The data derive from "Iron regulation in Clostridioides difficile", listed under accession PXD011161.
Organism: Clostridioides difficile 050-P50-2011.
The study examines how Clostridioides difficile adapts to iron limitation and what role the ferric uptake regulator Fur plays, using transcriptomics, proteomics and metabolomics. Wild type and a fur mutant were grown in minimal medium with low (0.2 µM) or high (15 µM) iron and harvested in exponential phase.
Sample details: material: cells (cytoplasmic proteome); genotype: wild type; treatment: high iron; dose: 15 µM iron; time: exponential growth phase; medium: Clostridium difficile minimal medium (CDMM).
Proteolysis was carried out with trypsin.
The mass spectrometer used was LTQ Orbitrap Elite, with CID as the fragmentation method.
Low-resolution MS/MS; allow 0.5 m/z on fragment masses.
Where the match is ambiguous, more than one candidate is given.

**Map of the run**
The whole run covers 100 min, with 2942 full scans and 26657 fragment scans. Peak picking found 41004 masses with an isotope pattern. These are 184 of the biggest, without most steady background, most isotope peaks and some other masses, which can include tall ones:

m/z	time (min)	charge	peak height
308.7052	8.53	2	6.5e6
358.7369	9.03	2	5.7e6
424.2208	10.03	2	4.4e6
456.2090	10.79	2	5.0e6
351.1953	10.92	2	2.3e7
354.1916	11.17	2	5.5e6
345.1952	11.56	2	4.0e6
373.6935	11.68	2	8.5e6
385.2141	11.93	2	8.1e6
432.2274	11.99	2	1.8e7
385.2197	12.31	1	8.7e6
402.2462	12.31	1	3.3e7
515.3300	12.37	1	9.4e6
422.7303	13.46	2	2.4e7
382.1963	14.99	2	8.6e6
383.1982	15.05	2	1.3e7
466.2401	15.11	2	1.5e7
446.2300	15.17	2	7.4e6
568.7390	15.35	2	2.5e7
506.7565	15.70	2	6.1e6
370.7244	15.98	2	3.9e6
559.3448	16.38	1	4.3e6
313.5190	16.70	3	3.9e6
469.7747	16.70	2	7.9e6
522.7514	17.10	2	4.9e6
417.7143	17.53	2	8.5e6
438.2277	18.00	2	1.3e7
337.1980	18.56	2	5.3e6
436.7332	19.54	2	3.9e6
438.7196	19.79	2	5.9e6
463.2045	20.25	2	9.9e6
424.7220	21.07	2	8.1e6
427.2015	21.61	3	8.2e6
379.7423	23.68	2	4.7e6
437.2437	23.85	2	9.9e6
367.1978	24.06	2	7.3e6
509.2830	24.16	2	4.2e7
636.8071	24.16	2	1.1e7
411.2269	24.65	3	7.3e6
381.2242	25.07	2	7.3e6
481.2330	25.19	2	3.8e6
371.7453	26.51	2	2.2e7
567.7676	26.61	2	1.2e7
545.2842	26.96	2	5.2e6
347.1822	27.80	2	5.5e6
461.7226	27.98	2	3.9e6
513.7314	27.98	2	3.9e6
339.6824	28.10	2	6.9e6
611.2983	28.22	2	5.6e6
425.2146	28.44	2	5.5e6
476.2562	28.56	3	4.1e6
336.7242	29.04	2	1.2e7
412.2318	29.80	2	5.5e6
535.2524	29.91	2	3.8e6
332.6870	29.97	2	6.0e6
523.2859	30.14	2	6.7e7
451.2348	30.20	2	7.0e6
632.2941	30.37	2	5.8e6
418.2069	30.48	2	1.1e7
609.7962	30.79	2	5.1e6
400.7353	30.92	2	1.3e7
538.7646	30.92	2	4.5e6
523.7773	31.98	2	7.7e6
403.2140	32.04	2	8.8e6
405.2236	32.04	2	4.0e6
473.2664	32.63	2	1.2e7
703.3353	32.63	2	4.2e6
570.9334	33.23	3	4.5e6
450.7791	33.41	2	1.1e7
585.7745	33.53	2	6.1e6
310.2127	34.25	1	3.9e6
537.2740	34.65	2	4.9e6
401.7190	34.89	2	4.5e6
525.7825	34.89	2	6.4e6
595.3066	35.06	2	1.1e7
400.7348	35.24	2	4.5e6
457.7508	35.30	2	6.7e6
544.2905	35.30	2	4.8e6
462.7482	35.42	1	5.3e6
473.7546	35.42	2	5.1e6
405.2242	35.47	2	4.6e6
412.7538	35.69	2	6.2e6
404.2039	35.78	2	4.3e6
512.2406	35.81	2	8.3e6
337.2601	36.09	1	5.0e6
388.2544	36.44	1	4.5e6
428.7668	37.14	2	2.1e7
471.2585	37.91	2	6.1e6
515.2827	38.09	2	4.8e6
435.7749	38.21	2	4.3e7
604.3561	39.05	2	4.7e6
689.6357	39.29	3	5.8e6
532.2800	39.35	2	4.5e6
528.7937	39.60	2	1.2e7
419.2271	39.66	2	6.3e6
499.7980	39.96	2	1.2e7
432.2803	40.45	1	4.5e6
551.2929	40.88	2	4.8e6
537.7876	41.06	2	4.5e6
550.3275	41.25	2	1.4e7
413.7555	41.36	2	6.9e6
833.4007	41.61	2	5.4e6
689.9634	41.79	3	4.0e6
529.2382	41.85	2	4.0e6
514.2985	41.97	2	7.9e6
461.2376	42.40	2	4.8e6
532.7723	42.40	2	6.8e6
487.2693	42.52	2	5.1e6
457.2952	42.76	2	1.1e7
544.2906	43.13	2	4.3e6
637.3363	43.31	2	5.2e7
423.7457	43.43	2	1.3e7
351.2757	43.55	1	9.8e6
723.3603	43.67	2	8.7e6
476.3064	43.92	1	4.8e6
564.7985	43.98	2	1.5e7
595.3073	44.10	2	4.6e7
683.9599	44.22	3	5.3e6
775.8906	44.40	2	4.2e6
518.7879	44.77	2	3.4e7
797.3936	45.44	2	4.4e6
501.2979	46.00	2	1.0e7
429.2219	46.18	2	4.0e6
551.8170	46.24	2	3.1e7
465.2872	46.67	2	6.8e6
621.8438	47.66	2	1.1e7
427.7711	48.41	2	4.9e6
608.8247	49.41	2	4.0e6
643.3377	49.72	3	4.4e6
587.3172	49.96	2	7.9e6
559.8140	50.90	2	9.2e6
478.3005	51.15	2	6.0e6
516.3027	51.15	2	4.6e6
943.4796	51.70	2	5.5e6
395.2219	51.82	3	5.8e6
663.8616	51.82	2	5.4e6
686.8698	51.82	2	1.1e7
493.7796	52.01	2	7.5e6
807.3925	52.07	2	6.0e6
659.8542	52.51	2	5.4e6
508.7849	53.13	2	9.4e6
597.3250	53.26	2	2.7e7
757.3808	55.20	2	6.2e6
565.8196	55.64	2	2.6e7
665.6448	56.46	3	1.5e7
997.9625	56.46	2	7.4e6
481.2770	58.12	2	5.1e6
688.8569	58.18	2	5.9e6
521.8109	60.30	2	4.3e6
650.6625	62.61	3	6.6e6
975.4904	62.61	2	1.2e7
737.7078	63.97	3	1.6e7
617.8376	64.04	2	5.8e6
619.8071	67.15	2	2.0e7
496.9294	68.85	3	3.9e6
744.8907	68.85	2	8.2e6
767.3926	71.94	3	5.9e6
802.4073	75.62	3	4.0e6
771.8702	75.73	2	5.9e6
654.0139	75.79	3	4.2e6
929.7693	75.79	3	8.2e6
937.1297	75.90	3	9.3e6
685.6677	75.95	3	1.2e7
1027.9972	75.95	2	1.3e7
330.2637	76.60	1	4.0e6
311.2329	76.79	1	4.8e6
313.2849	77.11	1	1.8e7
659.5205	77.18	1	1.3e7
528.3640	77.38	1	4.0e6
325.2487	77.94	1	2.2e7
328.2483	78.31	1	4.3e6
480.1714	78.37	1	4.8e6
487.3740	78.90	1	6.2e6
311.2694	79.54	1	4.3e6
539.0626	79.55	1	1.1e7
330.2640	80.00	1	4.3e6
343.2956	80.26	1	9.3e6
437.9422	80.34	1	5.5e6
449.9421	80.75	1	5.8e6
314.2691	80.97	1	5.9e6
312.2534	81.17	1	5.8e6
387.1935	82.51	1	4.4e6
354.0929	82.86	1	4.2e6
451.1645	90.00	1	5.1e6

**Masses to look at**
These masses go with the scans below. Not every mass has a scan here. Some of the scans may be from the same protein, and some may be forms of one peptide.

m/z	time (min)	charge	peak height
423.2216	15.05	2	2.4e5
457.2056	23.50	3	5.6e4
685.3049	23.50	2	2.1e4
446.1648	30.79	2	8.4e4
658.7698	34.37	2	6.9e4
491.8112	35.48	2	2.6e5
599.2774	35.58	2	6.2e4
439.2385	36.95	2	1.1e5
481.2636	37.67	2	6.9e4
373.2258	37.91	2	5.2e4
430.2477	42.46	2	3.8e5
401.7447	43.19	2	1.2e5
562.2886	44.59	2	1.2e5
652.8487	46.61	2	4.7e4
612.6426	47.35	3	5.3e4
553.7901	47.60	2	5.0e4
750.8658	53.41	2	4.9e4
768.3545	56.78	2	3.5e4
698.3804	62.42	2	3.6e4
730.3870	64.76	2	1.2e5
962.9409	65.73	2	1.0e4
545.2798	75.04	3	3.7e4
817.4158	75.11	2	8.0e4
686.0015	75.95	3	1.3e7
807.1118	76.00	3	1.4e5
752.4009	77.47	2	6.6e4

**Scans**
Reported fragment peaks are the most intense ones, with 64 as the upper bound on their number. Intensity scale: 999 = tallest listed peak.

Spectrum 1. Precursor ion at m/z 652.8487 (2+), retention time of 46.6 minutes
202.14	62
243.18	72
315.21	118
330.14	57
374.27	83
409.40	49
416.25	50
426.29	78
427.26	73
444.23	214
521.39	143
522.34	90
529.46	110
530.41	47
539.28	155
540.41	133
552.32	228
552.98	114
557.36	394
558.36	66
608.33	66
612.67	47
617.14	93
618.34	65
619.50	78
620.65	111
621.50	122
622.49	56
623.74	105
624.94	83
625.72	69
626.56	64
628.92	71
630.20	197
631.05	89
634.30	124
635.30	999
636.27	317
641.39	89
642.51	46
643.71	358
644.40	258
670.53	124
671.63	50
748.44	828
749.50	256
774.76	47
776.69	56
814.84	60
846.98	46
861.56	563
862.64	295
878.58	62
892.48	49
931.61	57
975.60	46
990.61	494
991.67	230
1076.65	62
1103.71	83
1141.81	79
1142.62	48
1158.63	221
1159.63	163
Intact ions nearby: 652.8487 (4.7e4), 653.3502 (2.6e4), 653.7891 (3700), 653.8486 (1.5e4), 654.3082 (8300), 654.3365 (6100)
Call: SNIEIINM(ox)NIK (confident)
Source protein: Magnesium transporter (CD630_14250, Q18BU8)
Interpreted peaks: y5 at 635.30, y6 at 748.44, y7 at 861.56, y8 at 990.61, b5 at 557.36, p-H2O 2+ at 643.71, y5 isotope at 636.27, y7 isotope at 862.64, y6 isotope at 749.50, y8 isotope at 991.67, y9 2+ at 552.32, b10 at 1158.63, b4 at 444.23, b10 isotope at 1159.63, b5-H2O at 539.28, y4 at 521.39, b6 at 670.53, b3 at 315.21, y3 at 374.27, y9 at 1103.71, b4-H2O at 426.29, y2-NH3 at 243.18, b5 isotope at 558.36, b2 at 202.14, b8 at 931.61, b6 isotope at 671.63, a4 at 416.25

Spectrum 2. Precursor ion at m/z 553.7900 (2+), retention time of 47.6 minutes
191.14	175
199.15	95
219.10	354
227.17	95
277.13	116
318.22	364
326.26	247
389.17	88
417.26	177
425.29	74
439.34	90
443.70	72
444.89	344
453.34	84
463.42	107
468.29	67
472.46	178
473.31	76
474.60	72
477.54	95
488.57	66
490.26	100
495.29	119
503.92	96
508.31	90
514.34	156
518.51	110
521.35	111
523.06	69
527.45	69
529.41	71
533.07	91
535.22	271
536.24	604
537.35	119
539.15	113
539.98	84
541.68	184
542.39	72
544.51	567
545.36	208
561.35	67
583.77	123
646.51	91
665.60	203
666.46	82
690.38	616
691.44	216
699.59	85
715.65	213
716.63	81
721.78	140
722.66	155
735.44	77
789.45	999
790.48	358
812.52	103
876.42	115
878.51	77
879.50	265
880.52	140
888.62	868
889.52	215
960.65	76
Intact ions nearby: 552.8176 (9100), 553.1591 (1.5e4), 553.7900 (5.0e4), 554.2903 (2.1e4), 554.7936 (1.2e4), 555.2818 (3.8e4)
Call: AFVVEDADIK (confident)
Source protein: Aspartokinase (dapG, A0AB74QZP2)
Interpreted peaks: y7 at 789.45, y8 at 888.62, y6 at 690.38, p-H2O 2+ at 544.51, b3 at 318.22, y7 isotope at 790.48, b2 at 219.10, y8 2+ at 444.89, y6 isotope at 691.44, y8 isotope at 889.52, b4 at 417.26, a2 at 191.14, y9 2+ at 518.51, b9 at 960.65, y5 at 561.35

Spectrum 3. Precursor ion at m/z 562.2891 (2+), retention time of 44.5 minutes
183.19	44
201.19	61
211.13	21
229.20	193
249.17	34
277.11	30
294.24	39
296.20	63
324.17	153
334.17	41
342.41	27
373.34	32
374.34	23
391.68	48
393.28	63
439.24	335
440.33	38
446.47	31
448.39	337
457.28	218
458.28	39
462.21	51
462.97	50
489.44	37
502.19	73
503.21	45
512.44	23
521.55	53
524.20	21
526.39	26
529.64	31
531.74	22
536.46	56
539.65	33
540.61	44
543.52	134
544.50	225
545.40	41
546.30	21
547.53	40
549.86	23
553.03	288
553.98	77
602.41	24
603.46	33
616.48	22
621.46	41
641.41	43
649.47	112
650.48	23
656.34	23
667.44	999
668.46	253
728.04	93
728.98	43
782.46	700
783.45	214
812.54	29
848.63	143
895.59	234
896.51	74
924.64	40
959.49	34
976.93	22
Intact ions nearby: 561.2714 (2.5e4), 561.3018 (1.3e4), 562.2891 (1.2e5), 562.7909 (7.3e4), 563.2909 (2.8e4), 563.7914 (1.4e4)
Call: EVIDPIYM(ox)K (confident)
Source protein: ABC-type transport system,spermidine/putrescine permease (potB, Q18AM7)
Interpreted peaks: y5 at 667.44, y6 at 782.46, y7 2+ at 448.39, y3-H2O or b4-H2O at 439.24, y5 isotope at 668.46, y7 at 895.59, y3 or b4 at 457.28, y6 isotope at 783.45, b2 at 229.20, b3-H2O at 324.17, b6-H2O at 649.47, y7 isotope at 896.51, a2 at 201.19, y2 at 294.24, b8-H2O at 959.49, b7-H2O at 812.54, b3 at 342.41, a5 at 526.39, b2-H2O at 211.13

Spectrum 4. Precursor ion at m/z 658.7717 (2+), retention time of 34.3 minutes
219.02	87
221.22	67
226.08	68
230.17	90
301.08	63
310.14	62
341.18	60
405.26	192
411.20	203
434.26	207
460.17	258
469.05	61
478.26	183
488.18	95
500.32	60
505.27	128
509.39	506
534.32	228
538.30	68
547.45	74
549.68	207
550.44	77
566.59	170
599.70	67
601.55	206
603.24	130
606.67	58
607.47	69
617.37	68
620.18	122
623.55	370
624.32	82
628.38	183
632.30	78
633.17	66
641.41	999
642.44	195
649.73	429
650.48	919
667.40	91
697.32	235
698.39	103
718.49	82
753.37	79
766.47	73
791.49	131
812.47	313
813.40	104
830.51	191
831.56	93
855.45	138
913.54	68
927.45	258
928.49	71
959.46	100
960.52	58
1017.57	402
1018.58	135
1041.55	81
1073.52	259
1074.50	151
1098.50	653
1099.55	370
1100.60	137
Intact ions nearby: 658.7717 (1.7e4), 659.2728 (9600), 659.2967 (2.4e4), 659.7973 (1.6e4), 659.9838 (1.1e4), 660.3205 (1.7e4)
Call: AFGNDDYETER (confident)
Source protein: ABC transporter ATP-binding protein (KRQ00_002438, A0A9Q9QQ79)
Interpreted peaks: y9 at 1098.50, p-H2O 2+ at 649.73, y10 2+ at 623.55, y9 isotope at 1099.55, y6 at 812.47, y7 at 927.45, y5 at 697.32, y4 at 534.32, y9 2+ at 549.68, y3 at 405.26, b6-NH3 at 603.24, b5 at 505.27, b6 at 620.18, y6 isotope at 813.40, y5 isotope at 698.39, b5-NH3 at 488.18, y8 at 1041.55, b7-NH3 at 766.47, y7 isotope at 928.49

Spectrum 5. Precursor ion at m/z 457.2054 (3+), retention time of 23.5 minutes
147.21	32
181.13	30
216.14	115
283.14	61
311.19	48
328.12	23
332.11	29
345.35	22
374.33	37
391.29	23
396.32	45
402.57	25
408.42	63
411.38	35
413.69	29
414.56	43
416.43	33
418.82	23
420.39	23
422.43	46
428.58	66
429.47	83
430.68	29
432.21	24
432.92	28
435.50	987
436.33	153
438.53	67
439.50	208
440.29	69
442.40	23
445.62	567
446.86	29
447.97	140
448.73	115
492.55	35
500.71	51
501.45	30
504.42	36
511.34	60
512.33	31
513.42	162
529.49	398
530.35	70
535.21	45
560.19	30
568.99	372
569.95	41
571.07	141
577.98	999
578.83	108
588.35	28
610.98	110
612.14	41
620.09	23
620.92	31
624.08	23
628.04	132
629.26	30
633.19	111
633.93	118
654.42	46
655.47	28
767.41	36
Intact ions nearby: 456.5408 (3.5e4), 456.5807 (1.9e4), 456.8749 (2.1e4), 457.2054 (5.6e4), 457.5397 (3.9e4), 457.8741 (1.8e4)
Call: SQEFSHTEYNK (fairly confident)
Source protein: ABC transporter ATP-binding protein (KRQ00_002438, A0A9Q9QQ79)
Interpreted peaks: y9 2+ at 577.98, y9-H2O 2+ at 568.99, y7 2+ at 439.50, y8 2+ at 513.42, b2 at 216.14, y5 at 654.42, y1 at 147.21

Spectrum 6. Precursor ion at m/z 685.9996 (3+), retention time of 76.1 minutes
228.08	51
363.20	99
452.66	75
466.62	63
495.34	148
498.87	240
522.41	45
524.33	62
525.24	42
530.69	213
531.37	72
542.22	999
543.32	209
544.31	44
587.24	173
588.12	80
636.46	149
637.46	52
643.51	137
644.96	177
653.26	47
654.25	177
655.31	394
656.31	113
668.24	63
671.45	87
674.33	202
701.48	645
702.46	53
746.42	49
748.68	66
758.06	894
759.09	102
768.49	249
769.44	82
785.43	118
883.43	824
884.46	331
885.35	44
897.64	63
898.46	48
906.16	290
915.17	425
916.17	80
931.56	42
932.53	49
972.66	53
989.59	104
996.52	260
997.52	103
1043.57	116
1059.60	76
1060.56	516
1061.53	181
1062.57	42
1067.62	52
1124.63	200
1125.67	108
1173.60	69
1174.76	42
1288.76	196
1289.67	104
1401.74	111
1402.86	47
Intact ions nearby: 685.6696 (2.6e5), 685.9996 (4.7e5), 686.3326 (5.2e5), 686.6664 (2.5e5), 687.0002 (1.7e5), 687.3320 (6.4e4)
Call: VELIDDFEVVLDEFMDK (doubtful); else VELIDDFEVLVDEFMDK (doubtful)
The order of two neighbouring residues is in doubt.
Source protein: Stage 0 sporulation protein A homolog (graR_2, A0AB74R4R2), if the peptide is right
Interpreted peaks, taking the likeliest candidate: a5 at 542.22, b9 at 1060.56, y8 at 996.52, y8 2+ at 498.87, b9 2+ at 530.69, b9 isotope at 1061.53, y8 isotope at 997.52

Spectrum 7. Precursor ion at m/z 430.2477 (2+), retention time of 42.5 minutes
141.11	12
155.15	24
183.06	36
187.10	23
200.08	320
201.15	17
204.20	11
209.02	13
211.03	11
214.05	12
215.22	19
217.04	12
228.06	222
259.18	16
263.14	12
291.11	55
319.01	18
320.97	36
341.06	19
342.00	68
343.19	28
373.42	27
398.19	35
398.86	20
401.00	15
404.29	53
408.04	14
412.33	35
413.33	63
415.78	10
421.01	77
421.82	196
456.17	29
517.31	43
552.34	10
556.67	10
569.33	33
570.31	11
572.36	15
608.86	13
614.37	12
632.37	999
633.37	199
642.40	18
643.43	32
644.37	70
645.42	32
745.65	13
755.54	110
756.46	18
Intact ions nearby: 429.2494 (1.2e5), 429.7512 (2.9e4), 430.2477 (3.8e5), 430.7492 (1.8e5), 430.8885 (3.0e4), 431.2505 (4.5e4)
Call: NIDLISGK (confident)
Source protein: ABC transporter permease (KRM00_000294, A0A9Q9QRA1)
Interpreted peaks: y6 at 632.37, a2 at 200.08, b2 at 228.06, y6 isotope at 633.37, y3 at 291.11, y4 at 404.29, y5 at 517.31, b5 at 569.33, b4 at 456.17, b3 at 343.19, y7 2+ at 373.42, y2-NH3 at 187.10, b5 isotope at 570.31

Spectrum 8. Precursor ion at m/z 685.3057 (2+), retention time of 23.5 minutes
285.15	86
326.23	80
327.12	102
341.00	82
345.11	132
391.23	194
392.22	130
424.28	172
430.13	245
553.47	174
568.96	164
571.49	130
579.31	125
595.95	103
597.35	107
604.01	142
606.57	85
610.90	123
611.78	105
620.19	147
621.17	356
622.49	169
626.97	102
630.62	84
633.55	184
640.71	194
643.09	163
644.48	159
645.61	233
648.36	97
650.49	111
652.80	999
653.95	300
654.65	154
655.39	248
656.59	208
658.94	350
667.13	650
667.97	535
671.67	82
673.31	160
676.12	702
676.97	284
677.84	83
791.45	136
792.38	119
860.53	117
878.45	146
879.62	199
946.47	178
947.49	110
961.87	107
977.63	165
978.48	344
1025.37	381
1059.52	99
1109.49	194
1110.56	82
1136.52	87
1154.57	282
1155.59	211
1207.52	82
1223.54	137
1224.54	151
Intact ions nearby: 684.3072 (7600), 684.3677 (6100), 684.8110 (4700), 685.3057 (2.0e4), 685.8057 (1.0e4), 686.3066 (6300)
Call: SQEFSHTEYNK (confident)
Source protein: ABC transporter ATP-binding protein (KRQ00_002438, A0A9Q9QQ79)
Interpreted peaks: p-H2O 2+ at 676.12, y8 at 1025.37, y9 at 1154.57, y9 isotope at 1155.59, b9 at 1109.49, b8 at 946.47, y3 at 424.28, y7 at 878.45, b10 at 1223.54, y6 at 791.45, b3 at 345.11, b5 at 579.31, b8 isotope at 947.49, b3-H2O at 327.12, y9-H2O at 1136.52, b9 isotope at 1110.56

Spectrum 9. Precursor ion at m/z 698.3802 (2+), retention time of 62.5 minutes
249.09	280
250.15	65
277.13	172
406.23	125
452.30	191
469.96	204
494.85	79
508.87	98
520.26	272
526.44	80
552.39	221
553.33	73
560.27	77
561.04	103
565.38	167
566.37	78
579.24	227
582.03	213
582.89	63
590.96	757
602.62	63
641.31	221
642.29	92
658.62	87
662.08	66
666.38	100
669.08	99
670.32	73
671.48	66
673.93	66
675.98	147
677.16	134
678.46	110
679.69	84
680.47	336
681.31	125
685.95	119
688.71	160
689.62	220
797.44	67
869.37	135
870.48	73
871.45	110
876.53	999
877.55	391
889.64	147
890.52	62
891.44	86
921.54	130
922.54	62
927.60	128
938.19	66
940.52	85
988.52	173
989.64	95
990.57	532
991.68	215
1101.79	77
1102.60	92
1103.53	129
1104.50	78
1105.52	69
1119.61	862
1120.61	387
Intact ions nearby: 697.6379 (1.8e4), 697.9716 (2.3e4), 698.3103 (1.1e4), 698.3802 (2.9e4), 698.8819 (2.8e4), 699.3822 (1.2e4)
Call: YIENPTLIASFK (confident)
Source protein: ABC-type transport system, iron-family permease (CD630_35260, Q181C5)
Interpreted peaks: y8 at 876.53, y10 at 1119.61, y9 at 990.57, y8 isotope at 877.55, y10 isotope at 1120.61, a2 at 249.09, b4 at 520.26, p-H2O 2+ at 689.62, y9 isotope at 991.68, y4 at 452.30, b2 at 277.13, y5 at 565.38, b3 at 406.23, y6 at 678.46, b10 at 1102.60, y5 isotope at 566.37, y10 2+ at 560.27

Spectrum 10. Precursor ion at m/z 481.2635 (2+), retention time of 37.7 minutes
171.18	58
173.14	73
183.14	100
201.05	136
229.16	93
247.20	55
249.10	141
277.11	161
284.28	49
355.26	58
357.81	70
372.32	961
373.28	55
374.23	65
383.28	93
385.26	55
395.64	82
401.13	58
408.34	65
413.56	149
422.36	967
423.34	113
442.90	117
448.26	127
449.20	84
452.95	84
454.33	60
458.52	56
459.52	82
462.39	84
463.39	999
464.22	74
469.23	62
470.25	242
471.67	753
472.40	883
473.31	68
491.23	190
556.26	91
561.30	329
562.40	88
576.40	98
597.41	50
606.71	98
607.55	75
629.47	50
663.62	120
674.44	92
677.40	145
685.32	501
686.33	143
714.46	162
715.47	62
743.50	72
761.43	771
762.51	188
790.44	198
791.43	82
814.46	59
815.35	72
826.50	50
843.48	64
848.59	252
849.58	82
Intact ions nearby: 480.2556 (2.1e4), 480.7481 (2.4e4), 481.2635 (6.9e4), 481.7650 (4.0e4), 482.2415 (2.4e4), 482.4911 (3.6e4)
Call: ISSIIDADK (confident)
Source protein: ABC transporter ATP-binding protein (KRQ00_002438, A0A9Q9QQ79)
Interpreted peaks: y7-H2O 2+ at 372.32, p-H2O 2+ at 472.40, y7 at 761.43, y5 at 561.30, y8 at 848.59, y7 isotope at 762.51, b2 at 201.05, y4 at 448.26, b2-H2O at 183.14, b4-H2O at 383.28, y6 at 674.44, y5 isotope at 562.40, y8 isotope at 849.58, a2 at 173.14, y7-H2O at 743.50, b8 at 815.35, b4 at 401.13, b6 at 629.47

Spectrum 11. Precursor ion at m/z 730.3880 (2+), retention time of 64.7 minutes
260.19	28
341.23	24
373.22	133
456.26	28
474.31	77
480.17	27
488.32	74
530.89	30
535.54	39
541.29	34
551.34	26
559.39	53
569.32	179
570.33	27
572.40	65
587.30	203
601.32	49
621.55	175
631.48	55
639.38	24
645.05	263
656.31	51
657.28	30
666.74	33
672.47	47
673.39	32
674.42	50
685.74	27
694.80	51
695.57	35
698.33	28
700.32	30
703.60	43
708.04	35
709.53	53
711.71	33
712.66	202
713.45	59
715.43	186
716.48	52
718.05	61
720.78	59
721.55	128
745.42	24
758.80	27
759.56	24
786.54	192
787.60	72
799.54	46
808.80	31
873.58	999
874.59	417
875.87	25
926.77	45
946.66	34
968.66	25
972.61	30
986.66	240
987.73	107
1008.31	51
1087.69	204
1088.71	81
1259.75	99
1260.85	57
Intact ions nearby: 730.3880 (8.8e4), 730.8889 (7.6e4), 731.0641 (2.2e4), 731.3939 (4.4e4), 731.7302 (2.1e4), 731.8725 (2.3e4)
Call: AEGDTISANLDLLK (confident)
Source protein: Dinitrogenase iron-molybdenum cofactor (BN1095_470139, A0A031WIJ0)
Interpreted peaks: y8 at 873.58, y8 isotope at 874.59, y9 at 986.66, y10 at 1087.69, b6 at 587.30, y7 at 786.54, y6 at 715.43, b6-H2O at 569.32, y12-H2O 2+ at 621.55, b4 at 373.22, p-H2O 2+ at 721.55, y9 isotope at 987.73, y12 at 1259.75, y10 isotope at 1088.71, b5 at 474.31, y4 at 488.32, y7 isotope at 787.60, y12 isotope at 1260.85, a6 at 559.39, y6 isotope at 716.48, b7-H2O at 656.31, b7 at 674.42, b10 at 972.61, y2 at 260.19, b5-H2O at 456.26, y9-H2O at 968.66, b8 at 745.42

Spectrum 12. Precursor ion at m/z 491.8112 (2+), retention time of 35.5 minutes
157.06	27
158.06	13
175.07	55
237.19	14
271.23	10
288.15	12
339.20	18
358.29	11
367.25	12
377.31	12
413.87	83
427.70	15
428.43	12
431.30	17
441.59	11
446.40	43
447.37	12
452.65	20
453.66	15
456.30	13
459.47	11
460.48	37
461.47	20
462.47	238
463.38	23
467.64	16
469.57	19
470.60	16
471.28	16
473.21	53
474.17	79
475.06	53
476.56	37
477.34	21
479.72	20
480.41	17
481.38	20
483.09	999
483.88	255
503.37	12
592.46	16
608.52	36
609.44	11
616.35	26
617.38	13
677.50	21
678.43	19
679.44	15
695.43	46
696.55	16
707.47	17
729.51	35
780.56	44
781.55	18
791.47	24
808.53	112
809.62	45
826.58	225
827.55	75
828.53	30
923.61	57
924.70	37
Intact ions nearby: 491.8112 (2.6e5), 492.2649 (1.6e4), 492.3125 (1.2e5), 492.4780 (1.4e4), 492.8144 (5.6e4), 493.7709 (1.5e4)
Call: RPLLQSIR (confident)
Source protein: Ion-translocating oxidoreductase complex subunit C (rnfC, A0AAX3GW31)
Interpreted peaks: p-H2O 2+ at 483.09, b4-H2O at 462.47, y7 at 826.58, b7 at 808.53, y7 2+ at 413.87, y7 isotope at 827.55, y1 at 175.07, b6 at 695.43, b7 isotope at 809.62, a7 at 780.56, b5 at 608.52, y6 at 729.51, y1-H2O at 157.06, y5 at 616.35, b7-NH3 at 791.47, b6-H2O at 677.50, b6 isotope at 696.55, y5 isotope at 617.38, b5 isotope at 609.44

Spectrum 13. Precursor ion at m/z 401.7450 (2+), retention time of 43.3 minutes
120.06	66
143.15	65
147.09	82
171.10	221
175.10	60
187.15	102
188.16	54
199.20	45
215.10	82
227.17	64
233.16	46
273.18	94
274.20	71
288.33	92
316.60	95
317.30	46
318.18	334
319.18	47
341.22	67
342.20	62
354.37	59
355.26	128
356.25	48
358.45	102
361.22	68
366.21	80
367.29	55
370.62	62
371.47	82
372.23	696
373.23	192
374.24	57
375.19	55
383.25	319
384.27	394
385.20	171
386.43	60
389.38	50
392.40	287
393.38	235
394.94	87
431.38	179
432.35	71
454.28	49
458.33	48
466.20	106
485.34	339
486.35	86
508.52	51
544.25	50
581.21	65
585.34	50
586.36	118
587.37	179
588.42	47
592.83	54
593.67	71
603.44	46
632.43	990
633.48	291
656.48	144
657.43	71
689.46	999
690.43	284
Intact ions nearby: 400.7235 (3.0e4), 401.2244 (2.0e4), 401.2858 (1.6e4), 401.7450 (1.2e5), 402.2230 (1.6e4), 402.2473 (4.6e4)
Call: IGFIPQK (confident)
Source protein: ABC transporter ATP-binding protein (KRQ00_002438, A0A9Q9QQ79)
Interpreted peaks: y6 at 689.46, y5 at 632.43, y3 at 372.23, y4 at 485.34, b3 at 318.18, y5 isotope at 633.48, y6 isotope at 690.43, b2 at 171.10, y3 isotope at 373.23, b4 at 431.38, b6 at 656.48, y3-NH3 at 355.26, y4 isotope at 486.35, y1 at 147.09, b4 isotope at 432.35, b6 isotope at 657.43, F immonium at 120.06, a2 at 143.15

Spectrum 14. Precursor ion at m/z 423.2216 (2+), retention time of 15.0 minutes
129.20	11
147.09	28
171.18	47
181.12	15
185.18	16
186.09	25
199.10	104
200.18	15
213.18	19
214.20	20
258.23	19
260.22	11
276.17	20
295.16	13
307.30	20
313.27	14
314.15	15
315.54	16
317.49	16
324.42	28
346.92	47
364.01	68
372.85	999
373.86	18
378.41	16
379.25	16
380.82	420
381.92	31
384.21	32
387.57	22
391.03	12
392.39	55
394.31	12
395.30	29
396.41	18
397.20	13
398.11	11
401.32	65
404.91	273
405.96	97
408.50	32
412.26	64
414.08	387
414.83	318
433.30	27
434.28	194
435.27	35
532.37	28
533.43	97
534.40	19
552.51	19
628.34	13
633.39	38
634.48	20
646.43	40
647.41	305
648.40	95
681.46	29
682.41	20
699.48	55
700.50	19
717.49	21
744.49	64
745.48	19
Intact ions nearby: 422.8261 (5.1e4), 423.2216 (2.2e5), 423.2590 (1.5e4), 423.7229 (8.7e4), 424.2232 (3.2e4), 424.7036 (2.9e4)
Call: QALEQEK (fairly confident)
Source protein: MobA/MobL protein (CDSMR_0008, A0A5E4DMP3)
Interpreted peaks: p-H2O 2+ at 414.08, y4 at 533.43, y5 at 646.43, b6-H2O at 681.46, y1 at 147.09, y6 at 717.49, y4 isotope at 534.40

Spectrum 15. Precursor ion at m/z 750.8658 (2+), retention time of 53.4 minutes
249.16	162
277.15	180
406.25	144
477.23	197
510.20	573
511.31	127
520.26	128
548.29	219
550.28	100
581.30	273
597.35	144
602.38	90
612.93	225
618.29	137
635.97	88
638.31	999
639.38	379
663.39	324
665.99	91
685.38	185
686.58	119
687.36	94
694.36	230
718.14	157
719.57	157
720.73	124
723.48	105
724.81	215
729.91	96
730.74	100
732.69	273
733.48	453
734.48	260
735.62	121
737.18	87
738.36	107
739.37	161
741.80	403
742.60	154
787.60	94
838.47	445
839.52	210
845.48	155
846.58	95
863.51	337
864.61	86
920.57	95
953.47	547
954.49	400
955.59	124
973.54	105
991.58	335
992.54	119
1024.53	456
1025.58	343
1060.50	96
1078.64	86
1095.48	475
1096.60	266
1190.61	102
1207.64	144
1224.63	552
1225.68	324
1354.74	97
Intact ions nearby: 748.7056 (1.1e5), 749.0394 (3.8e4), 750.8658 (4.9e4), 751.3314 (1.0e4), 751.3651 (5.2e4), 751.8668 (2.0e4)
Call: LYEAADSLGASEFK (confident)
Source protein: ABC-type transport system, iron-family permease (CD630_35260, Q181C5)
Interpreted peaks: y6 at 638.31, y4 at 510.20, y12 at 1224.63, y9 at 953.47, y11 at 1095.48, y10 at 1024.53, y8 at 838.47, p-H2O 2+ at 741.80, y9 isotope at 954.49, y6 isotope at 639.38, y10 isotope at 1025.58, b8 at 863.51, b10 at 991.58, y12 isotope at 1225.68, b6 at 663.39, y5 at 581.30, y11 isotope at 1096.60, y13 2+ at 694.36, y12 2+ at 612.93, b5 at 548.29, y8 isotope at 839.52, b4 at 477.23, b2 at 277.15, a2 at 249.16, b8-H2O at 845.48, b12 at 1207.64, b3 at 406.25, a5 at 520.26, y4 isotope at 511.31, b10 isotope at 992.54, b10-H2O at 973.54, b13 at 1354.74, b11-H2O at 1060.50, b8-H2O isotope at 846.58, b9 at 920.57, b8 isotope at 864.61

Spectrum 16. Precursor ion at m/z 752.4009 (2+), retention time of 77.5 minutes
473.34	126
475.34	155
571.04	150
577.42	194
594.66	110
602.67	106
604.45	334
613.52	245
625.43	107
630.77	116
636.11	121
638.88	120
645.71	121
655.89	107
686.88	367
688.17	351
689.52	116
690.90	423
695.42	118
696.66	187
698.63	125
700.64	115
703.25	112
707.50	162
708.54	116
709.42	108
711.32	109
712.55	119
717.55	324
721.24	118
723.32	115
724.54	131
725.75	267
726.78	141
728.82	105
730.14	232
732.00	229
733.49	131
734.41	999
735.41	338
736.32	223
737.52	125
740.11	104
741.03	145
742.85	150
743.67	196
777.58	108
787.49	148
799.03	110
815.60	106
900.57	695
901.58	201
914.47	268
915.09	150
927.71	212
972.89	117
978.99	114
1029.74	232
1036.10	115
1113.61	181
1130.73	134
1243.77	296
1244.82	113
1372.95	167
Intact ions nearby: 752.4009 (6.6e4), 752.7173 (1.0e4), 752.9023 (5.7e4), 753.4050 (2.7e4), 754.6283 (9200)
Call: LFSDNPLIETLEI (confident)
Source protein: Magnesium transporter (CD630_14250, Q18BU8)
Interpreted peaks: b8 at 900.57, y5 at 604.45, y6 at 717.55, y11 or b11 at 1243.77, b9 at 1029.74, y8 at 927.71, b8 isotope at 901.58, p-H2O 2+ at 743.67, b5 at 577.42, y4 at 475.34, b7 at 787.49, b10 at 1130.73

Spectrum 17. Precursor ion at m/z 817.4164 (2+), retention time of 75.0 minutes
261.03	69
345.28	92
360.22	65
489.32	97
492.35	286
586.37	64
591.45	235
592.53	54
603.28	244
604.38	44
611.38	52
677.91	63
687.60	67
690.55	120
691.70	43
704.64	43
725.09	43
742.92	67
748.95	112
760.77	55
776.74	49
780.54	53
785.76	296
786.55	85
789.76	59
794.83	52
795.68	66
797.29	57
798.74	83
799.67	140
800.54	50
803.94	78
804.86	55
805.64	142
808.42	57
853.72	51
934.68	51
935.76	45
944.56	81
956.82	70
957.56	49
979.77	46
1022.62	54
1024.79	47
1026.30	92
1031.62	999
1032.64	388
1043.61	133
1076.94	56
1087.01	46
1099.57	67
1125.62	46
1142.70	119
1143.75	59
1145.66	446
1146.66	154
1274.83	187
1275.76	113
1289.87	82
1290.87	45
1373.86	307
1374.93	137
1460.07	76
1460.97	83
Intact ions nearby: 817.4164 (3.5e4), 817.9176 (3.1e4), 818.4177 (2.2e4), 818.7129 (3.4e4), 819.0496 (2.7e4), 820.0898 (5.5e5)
Call: LM(ox)VENPEDVVFGLR (confident)
Source protein: Ion-translocating oxidoreductase complex subunit C (rnfC, A0AAX3GW31)
Interpreted peaks: y9 at 1031.62, y10 at 1145.66, y9 isotope at 1032.64, y12 at 1373.86, y4 at 492.35, b5 at 603.28, y5 at 591.45, y11 at 1274.83, y10 isotope at 1146.66, y7 at 805.64, y12 isotope at 1374.93, b9 at 1043.61, y6 at 690.55, b10 at 1142.70, y11 isotope at 1275.76, b4 at 489.32, y3 at 345.28, b11 at 1289.87, b8 at 944.56, y12 2+ at 687.60, b3 at 360.22, b5-NH3 at 586.37, b10 isotope at 1143.75, y5 isotope at 592.53, y8 at 934.68, b10-NH3 at 1125.62, b11 isotope at 1290.87, b5 isotope at 604.38, y6 isotope at 691.70

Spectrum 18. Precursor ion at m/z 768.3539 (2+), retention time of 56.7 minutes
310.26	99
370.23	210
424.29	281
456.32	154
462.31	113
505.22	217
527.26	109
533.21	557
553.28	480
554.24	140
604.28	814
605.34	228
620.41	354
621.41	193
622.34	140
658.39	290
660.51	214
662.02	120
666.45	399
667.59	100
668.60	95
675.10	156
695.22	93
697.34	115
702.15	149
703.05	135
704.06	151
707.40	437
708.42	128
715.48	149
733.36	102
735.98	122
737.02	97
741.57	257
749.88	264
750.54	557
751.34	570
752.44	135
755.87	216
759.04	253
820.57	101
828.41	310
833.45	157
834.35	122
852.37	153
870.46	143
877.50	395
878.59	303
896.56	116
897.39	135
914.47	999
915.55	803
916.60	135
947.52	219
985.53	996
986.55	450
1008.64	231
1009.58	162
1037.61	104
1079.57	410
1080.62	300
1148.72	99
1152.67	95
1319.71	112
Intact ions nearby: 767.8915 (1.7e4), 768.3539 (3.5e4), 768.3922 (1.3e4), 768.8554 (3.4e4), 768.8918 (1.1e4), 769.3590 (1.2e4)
Call: ESGGGYAFTLENYK (confident)
Source protein: ABC-type transport system,spermidine/putrescine permease (potB, Q18AM7)
Interpreted peaks: y7 at 914.47, y8 at 985.53, b7-H2O at 604.28, b8-H2O at 751.34, b6-H2O at 533.21, y4 at 553.28, y8 isotope at 986.55, y5 at 666.45, y3 at 424.29, b7-H2O isotope at 605.34, y12 2+ at 660.51, b5-H2O at 370.23, b9-H2O at 852.37, y13 2+ at 704.06, b9 at 870.46, y4 isotope at 554.24, b8-H2O isotope at 752.44, y12 at 1319.71, y5 isotope at 667.59, y2 at 310.26, y9 at 1148.72

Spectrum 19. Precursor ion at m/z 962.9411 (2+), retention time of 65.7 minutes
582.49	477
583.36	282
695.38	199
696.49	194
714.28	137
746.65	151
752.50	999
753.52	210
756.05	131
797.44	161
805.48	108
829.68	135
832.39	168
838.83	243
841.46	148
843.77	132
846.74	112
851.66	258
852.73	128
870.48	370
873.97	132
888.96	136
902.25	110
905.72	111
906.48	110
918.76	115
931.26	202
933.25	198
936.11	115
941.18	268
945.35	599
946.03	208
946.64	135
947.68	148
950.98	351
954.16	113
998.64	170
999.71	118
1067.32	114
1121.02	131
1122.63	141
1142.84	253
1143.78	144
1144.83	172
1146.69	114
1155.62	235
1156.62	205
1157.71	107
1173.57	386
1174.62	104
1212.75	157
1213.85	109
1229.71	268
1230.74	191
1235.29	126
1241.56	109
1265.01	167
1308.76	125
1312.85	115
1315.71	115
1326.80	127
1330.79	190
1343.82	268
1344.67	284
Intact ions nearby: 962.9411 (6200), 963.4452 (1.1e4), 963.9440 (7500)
Call: NAFM(ox)DTSGSFVGISNFSK (confident)
Source protein: ABC-type transport system, iron-family permease (CD630_35260, Q181C5)
Interpreted peaks: y7 at 752.50, y5 at 582.49, b11 at 1173.57, y16 2+ at 870.48, b13 isotope at 1344.67, b13 at 1343.82, y12 at 1229.71, y8 at 851.66, y11 at 1142.84, b11-H2O at 1155.62, y7 isotope at 753.52, y6 at 695.38, y13 at 1330.79, y9 at 998.64, b12-H2O or y12-NH3 at 1212.75, y11 isotope at 1143.78, y8 isotope at 852.73, b13-NH3 at 1326.80, y9 isotope at 999.71, p-H2O 2+ at 954.16, b11 isotope at 1174.62

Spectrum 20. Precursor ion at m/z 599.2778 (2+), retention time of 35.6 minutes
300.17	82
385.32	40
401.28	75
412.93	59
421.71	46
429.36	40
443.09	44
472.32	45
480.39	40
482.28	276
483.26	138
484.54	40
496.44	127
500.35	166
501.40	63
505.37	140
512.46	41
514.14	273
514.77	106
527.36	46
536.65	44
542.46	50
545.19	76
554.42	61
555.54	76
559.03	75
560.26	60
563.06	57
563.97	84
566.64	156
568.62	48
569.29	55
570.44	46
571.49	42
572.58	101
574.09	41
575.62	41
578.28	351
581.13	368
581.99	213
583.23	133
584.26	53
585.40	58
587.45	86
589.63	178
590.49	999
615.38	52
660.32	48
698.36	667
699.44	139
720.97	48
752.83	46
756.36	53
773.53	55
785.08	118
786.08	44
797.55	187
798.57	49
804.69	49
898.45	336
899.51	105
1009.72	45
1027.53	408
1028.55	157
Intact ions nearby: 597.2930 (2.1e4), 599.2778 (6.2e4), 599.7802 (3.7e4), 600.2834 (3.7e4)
Call: IADEMSGIM(ox)SK (leaning); else IADEM(ox)SGIMSK (doubtful)
Too few site-determining ions to place the modification firmly.
Source protein: Aspartokinase (dapG, A0AB74QZP2)
Interpreted peaks, taking the likeliest candidate: p-H2O 2+ at 590.49, y8 at 898.45, y8 isotope at 899.51, b3 at 300.17, a4 at 401.28, b4 at 429.36

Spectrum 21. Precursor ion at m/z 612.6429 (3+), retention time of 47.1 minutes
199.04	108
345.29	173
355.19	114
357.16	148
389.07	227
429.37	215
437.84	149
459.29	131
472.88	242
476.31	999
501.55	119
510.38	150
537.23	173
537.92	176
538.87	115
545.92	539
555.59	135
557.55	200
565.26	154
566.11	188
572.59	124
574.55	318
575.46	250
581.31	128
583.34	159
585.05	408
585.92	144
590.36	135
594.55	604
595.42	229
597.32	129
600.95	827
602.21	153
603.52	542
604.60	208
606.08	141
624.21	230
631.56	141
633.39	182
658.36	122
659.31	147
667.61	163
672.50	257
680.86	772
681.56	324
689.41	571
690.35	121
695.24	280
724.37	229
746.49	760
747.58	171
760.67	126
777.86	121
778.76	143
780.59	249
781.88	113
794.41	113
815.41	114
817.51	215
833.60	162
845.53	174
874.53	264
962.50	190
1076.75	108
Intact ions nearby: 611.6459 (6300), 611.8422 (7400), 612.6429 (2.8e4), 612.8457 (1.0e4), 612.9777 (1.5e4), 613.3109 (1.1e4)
Call: KFDELISEGGANVSGGQK (confident)
Source protein: ABC transporter ATP-binding protein (KRQ00_002438, A0A9Q9QQ79)
Interpreted peaks: y5 at 476.31, b13 2+ at 680.86, b6 at 746.49, y7 at 689.41, y12 2+ at 545.92, b11 2+ at 574.55, y10 at 874.53, b14 2+ at 724.37, y9 at 817.51, b8 at 962.50, b5 at 633.39, b17 2+ or y17-H2O 2+ at 845.53, y7 2+ at 345.29, b6 isotope at 747.58, b7 at 833.60, b9 2+ at 510.38, y10 2+ at 437.84, b12 2+ at 631.56, y5-NH3 at 459.29, y7 isotope at 690.35

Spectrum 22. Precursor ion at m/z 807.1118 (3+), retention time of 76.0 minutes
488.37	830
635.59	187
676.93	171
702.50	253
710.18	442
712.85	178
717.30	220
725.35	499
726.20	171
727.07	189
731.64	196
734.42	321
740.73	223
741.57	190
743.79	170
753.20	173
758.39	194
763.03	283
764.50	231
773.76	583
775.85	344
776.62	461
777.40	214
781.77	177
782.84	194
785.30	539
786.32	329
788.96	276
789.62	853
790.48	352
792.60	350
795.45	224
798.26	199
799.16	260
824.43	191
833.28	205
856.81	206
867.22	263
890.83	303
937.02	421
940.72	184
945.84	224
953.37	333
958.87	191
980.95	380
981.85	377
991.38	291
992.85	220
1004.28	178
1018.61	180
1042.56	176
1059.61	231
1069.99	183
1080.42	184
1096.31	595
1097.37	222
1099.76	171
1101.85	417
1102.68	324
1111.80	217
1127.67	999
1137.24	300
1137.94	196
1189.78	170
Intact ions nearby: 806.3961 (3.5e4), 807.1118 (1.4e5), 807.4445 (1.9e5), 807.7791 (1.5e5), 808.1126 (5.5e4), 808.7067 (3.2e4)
Call: EVPSGGLPIAAGAVVDNVATAAQIAK (fairly confident)
Source protein: Ion-translocating oxidoreductase complex subunit C (rnfC, A0AAX3GW31)
Interpreted peaks: y24 2+ at 1096.31, y17 2+ at 785.30, b24 2+ at 1101.85, b22 2+ at 980.95, y19 2+ at 890.83, b25 2+ at 1137.24, y7 at 702.50, b21 2+ at 945.84, b16 2+ at 717.30, y22 2+ at 1004.28

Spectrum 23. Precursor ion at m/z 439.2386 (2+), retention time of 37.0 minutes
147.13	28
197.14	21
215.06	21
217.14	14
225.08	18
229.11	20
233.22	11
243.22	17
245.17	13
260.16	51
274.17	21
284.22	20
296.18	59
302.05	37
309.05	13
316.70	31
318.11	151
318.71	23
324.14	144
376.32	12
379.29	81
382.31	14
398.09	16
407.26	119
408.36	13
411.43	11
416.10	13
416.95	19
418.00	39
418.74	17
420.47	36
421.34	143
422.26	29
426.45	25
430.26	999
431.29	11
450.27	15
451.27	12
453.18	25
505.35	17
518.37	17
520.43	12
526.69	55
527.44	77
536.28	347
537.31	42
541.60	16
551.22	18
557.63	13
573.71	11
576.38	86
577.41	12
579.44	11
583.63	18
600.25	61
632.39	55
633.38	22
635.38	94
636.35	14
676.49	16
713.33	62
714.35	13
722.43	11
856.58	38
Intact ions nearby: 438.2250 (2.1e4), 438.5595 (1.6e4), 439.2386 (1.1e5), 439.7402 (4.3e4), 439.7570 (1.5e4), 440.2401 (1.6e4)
Call: ELVEM(ox)LK (confident)
Source protein: UPF0597 protein BN1095_540003 (BN1095_540003, A0A069ALE8)
Interpreted peaks: p-H2O 2+ at 430.26, y4 at 536.28, y5 2+ at 318.11, b3-H2O at 324.14, y3 at 407.26, y5 at 635.38, b6-H2O at 713.33, b5-H2O at 600.25, y2 at 260.16, y4 isotope at 537.31, y1 at 147.13, b4-H2O at 453.18, a2 at 215.06, y5 isotope at 636.35, b6-H2O isotope at 714.35, y3 isotope at 408.36

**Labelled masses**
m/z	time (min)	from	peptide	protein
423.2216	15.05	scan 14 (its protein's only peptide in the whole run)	QALEQEK	MobA/MobL protein (A0A5E4DMP3) (rests on one peptide)
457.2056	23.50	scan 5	SQEFSHTEYNK	ABC transporter ATP-binding protein (A0A9Q9QQ79)
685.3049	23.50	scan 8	SQEFSHTEYNK	ABC transporter ATP-binding protein (A0A9Q9QQ79)
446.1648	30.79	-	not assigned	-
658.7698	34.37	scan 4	AFGNDDYETER	ABC transporter ATP-binding protein (A0A9Q9QQ79)
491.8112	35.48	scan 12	RPLLQSIR	rnfC
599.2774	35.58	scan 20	IADEMSGIM(ox)SK (site uncertain)	dapG
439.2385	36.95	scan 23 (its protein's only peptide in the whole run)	ELVEM(ox)LK	UPF0597 protein BN1095_540003 (A0A069ALE8) (rests on one peptide)
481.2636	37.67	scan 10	ISSIIDADK	ABC transporter ATP-binding protein (A0A9Q9QQ79)
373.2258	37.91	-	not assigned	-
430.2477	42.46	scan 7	NIDLISGK	ABC transporter permease (A0A9Q9QRA1)
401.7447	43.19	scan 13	IGFIPQK	ABC transporter ATP-binding protein (A0A9Q9QQ79)
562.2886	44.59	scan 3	EVIDPIYM(ox)K	potB
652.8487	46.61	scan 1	SNIEIINM(ox)NIK	Magnesium transporter (Q18BU8)
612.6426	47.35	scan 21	KFDELISEGGANVSGGQK	ABC transporter ATP-binding protein (A0A9Q9QQ79)
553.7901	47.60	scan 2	AFVVEDADIK	dapG
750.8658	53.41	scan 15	LYEAADSLGASEFK	ABC-type transport system, iron-family permease (Q181C5)
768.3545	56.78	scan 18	ESGGGYAFTLENYK	potB
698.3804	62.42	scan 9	YIENPTLIASFK	ABC-type transport system, iron-family permease (Q181C5)
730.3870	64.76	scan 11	AEGDTISANLDLLK	Dinitrogenase iron-molybdenum cofactor (A0A031WIJ0)
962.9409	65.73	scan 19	NAFM(ox)DTSGSFVGISNFSK	ABC-type transport system, iron-family permease (Q181C5)
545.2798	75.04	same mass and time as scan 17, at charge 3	LM(ox)VENPEDVVFGLR	rnfC
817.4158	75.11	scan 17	LM(ox)VENPEDVVFGLR	rnfC
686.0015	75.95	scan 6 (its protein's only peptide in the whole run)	VELIDDFEVVLDEFMDK (only a guess)	Stage 0 sporulation protein A homolog (A0AB74R4R2), if the peptide is right (rests on one peptide)
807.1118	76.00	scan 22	EVPSGGLPIAAGAVVDNVATAAQIAK	rnfC
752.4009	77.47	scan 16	LFSDNPLIETLEI	Magnesium transporter (Q18BU8)

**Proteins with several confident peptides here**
- Scans 1 and 16: 2 peptides of Magnesium transporter (CD630_14250, Q18BU8). These scans cover residues 175-185 and 212-224 of its 224 residues.
- Scans 2 and 20: 2 peptides of Aspartokinase (dapG, A0AB74QZP2). These scans cover residues 314-323 and 352-362 of its 407 residues.
- Scans 3 and 18: 2 peptides of ABC-type transport system,spermidine/putrescine permease (potB, Q18AM7). These scans cover residues 34-56 of its 278 residues.
- Scans 4, 5, 8, 10, 13 and 21: 5 peptides of ABC transporter ATP-binding protein (KRQ00_002438, A0A9Q9QQ79). These scans cover residues 96-106, 207-217, 409-415, 458-475 and 528-536 of its 575 residues.
- Scans 9, 15 and 19: 3 peptides of ABC-type transport system, iron-family permease (CD630_35260, Q181C5). These scans cover residues 41-70 and 176-189 of its 562 residues.
- Scans 12, 17 and 22: 3 peptides of Ion-translocating oxidoreductase complex subunit C (rnfC, A0AAX3GW31). These scans cover residues 175-188, 249-274 and 421-428 of its 445 residues.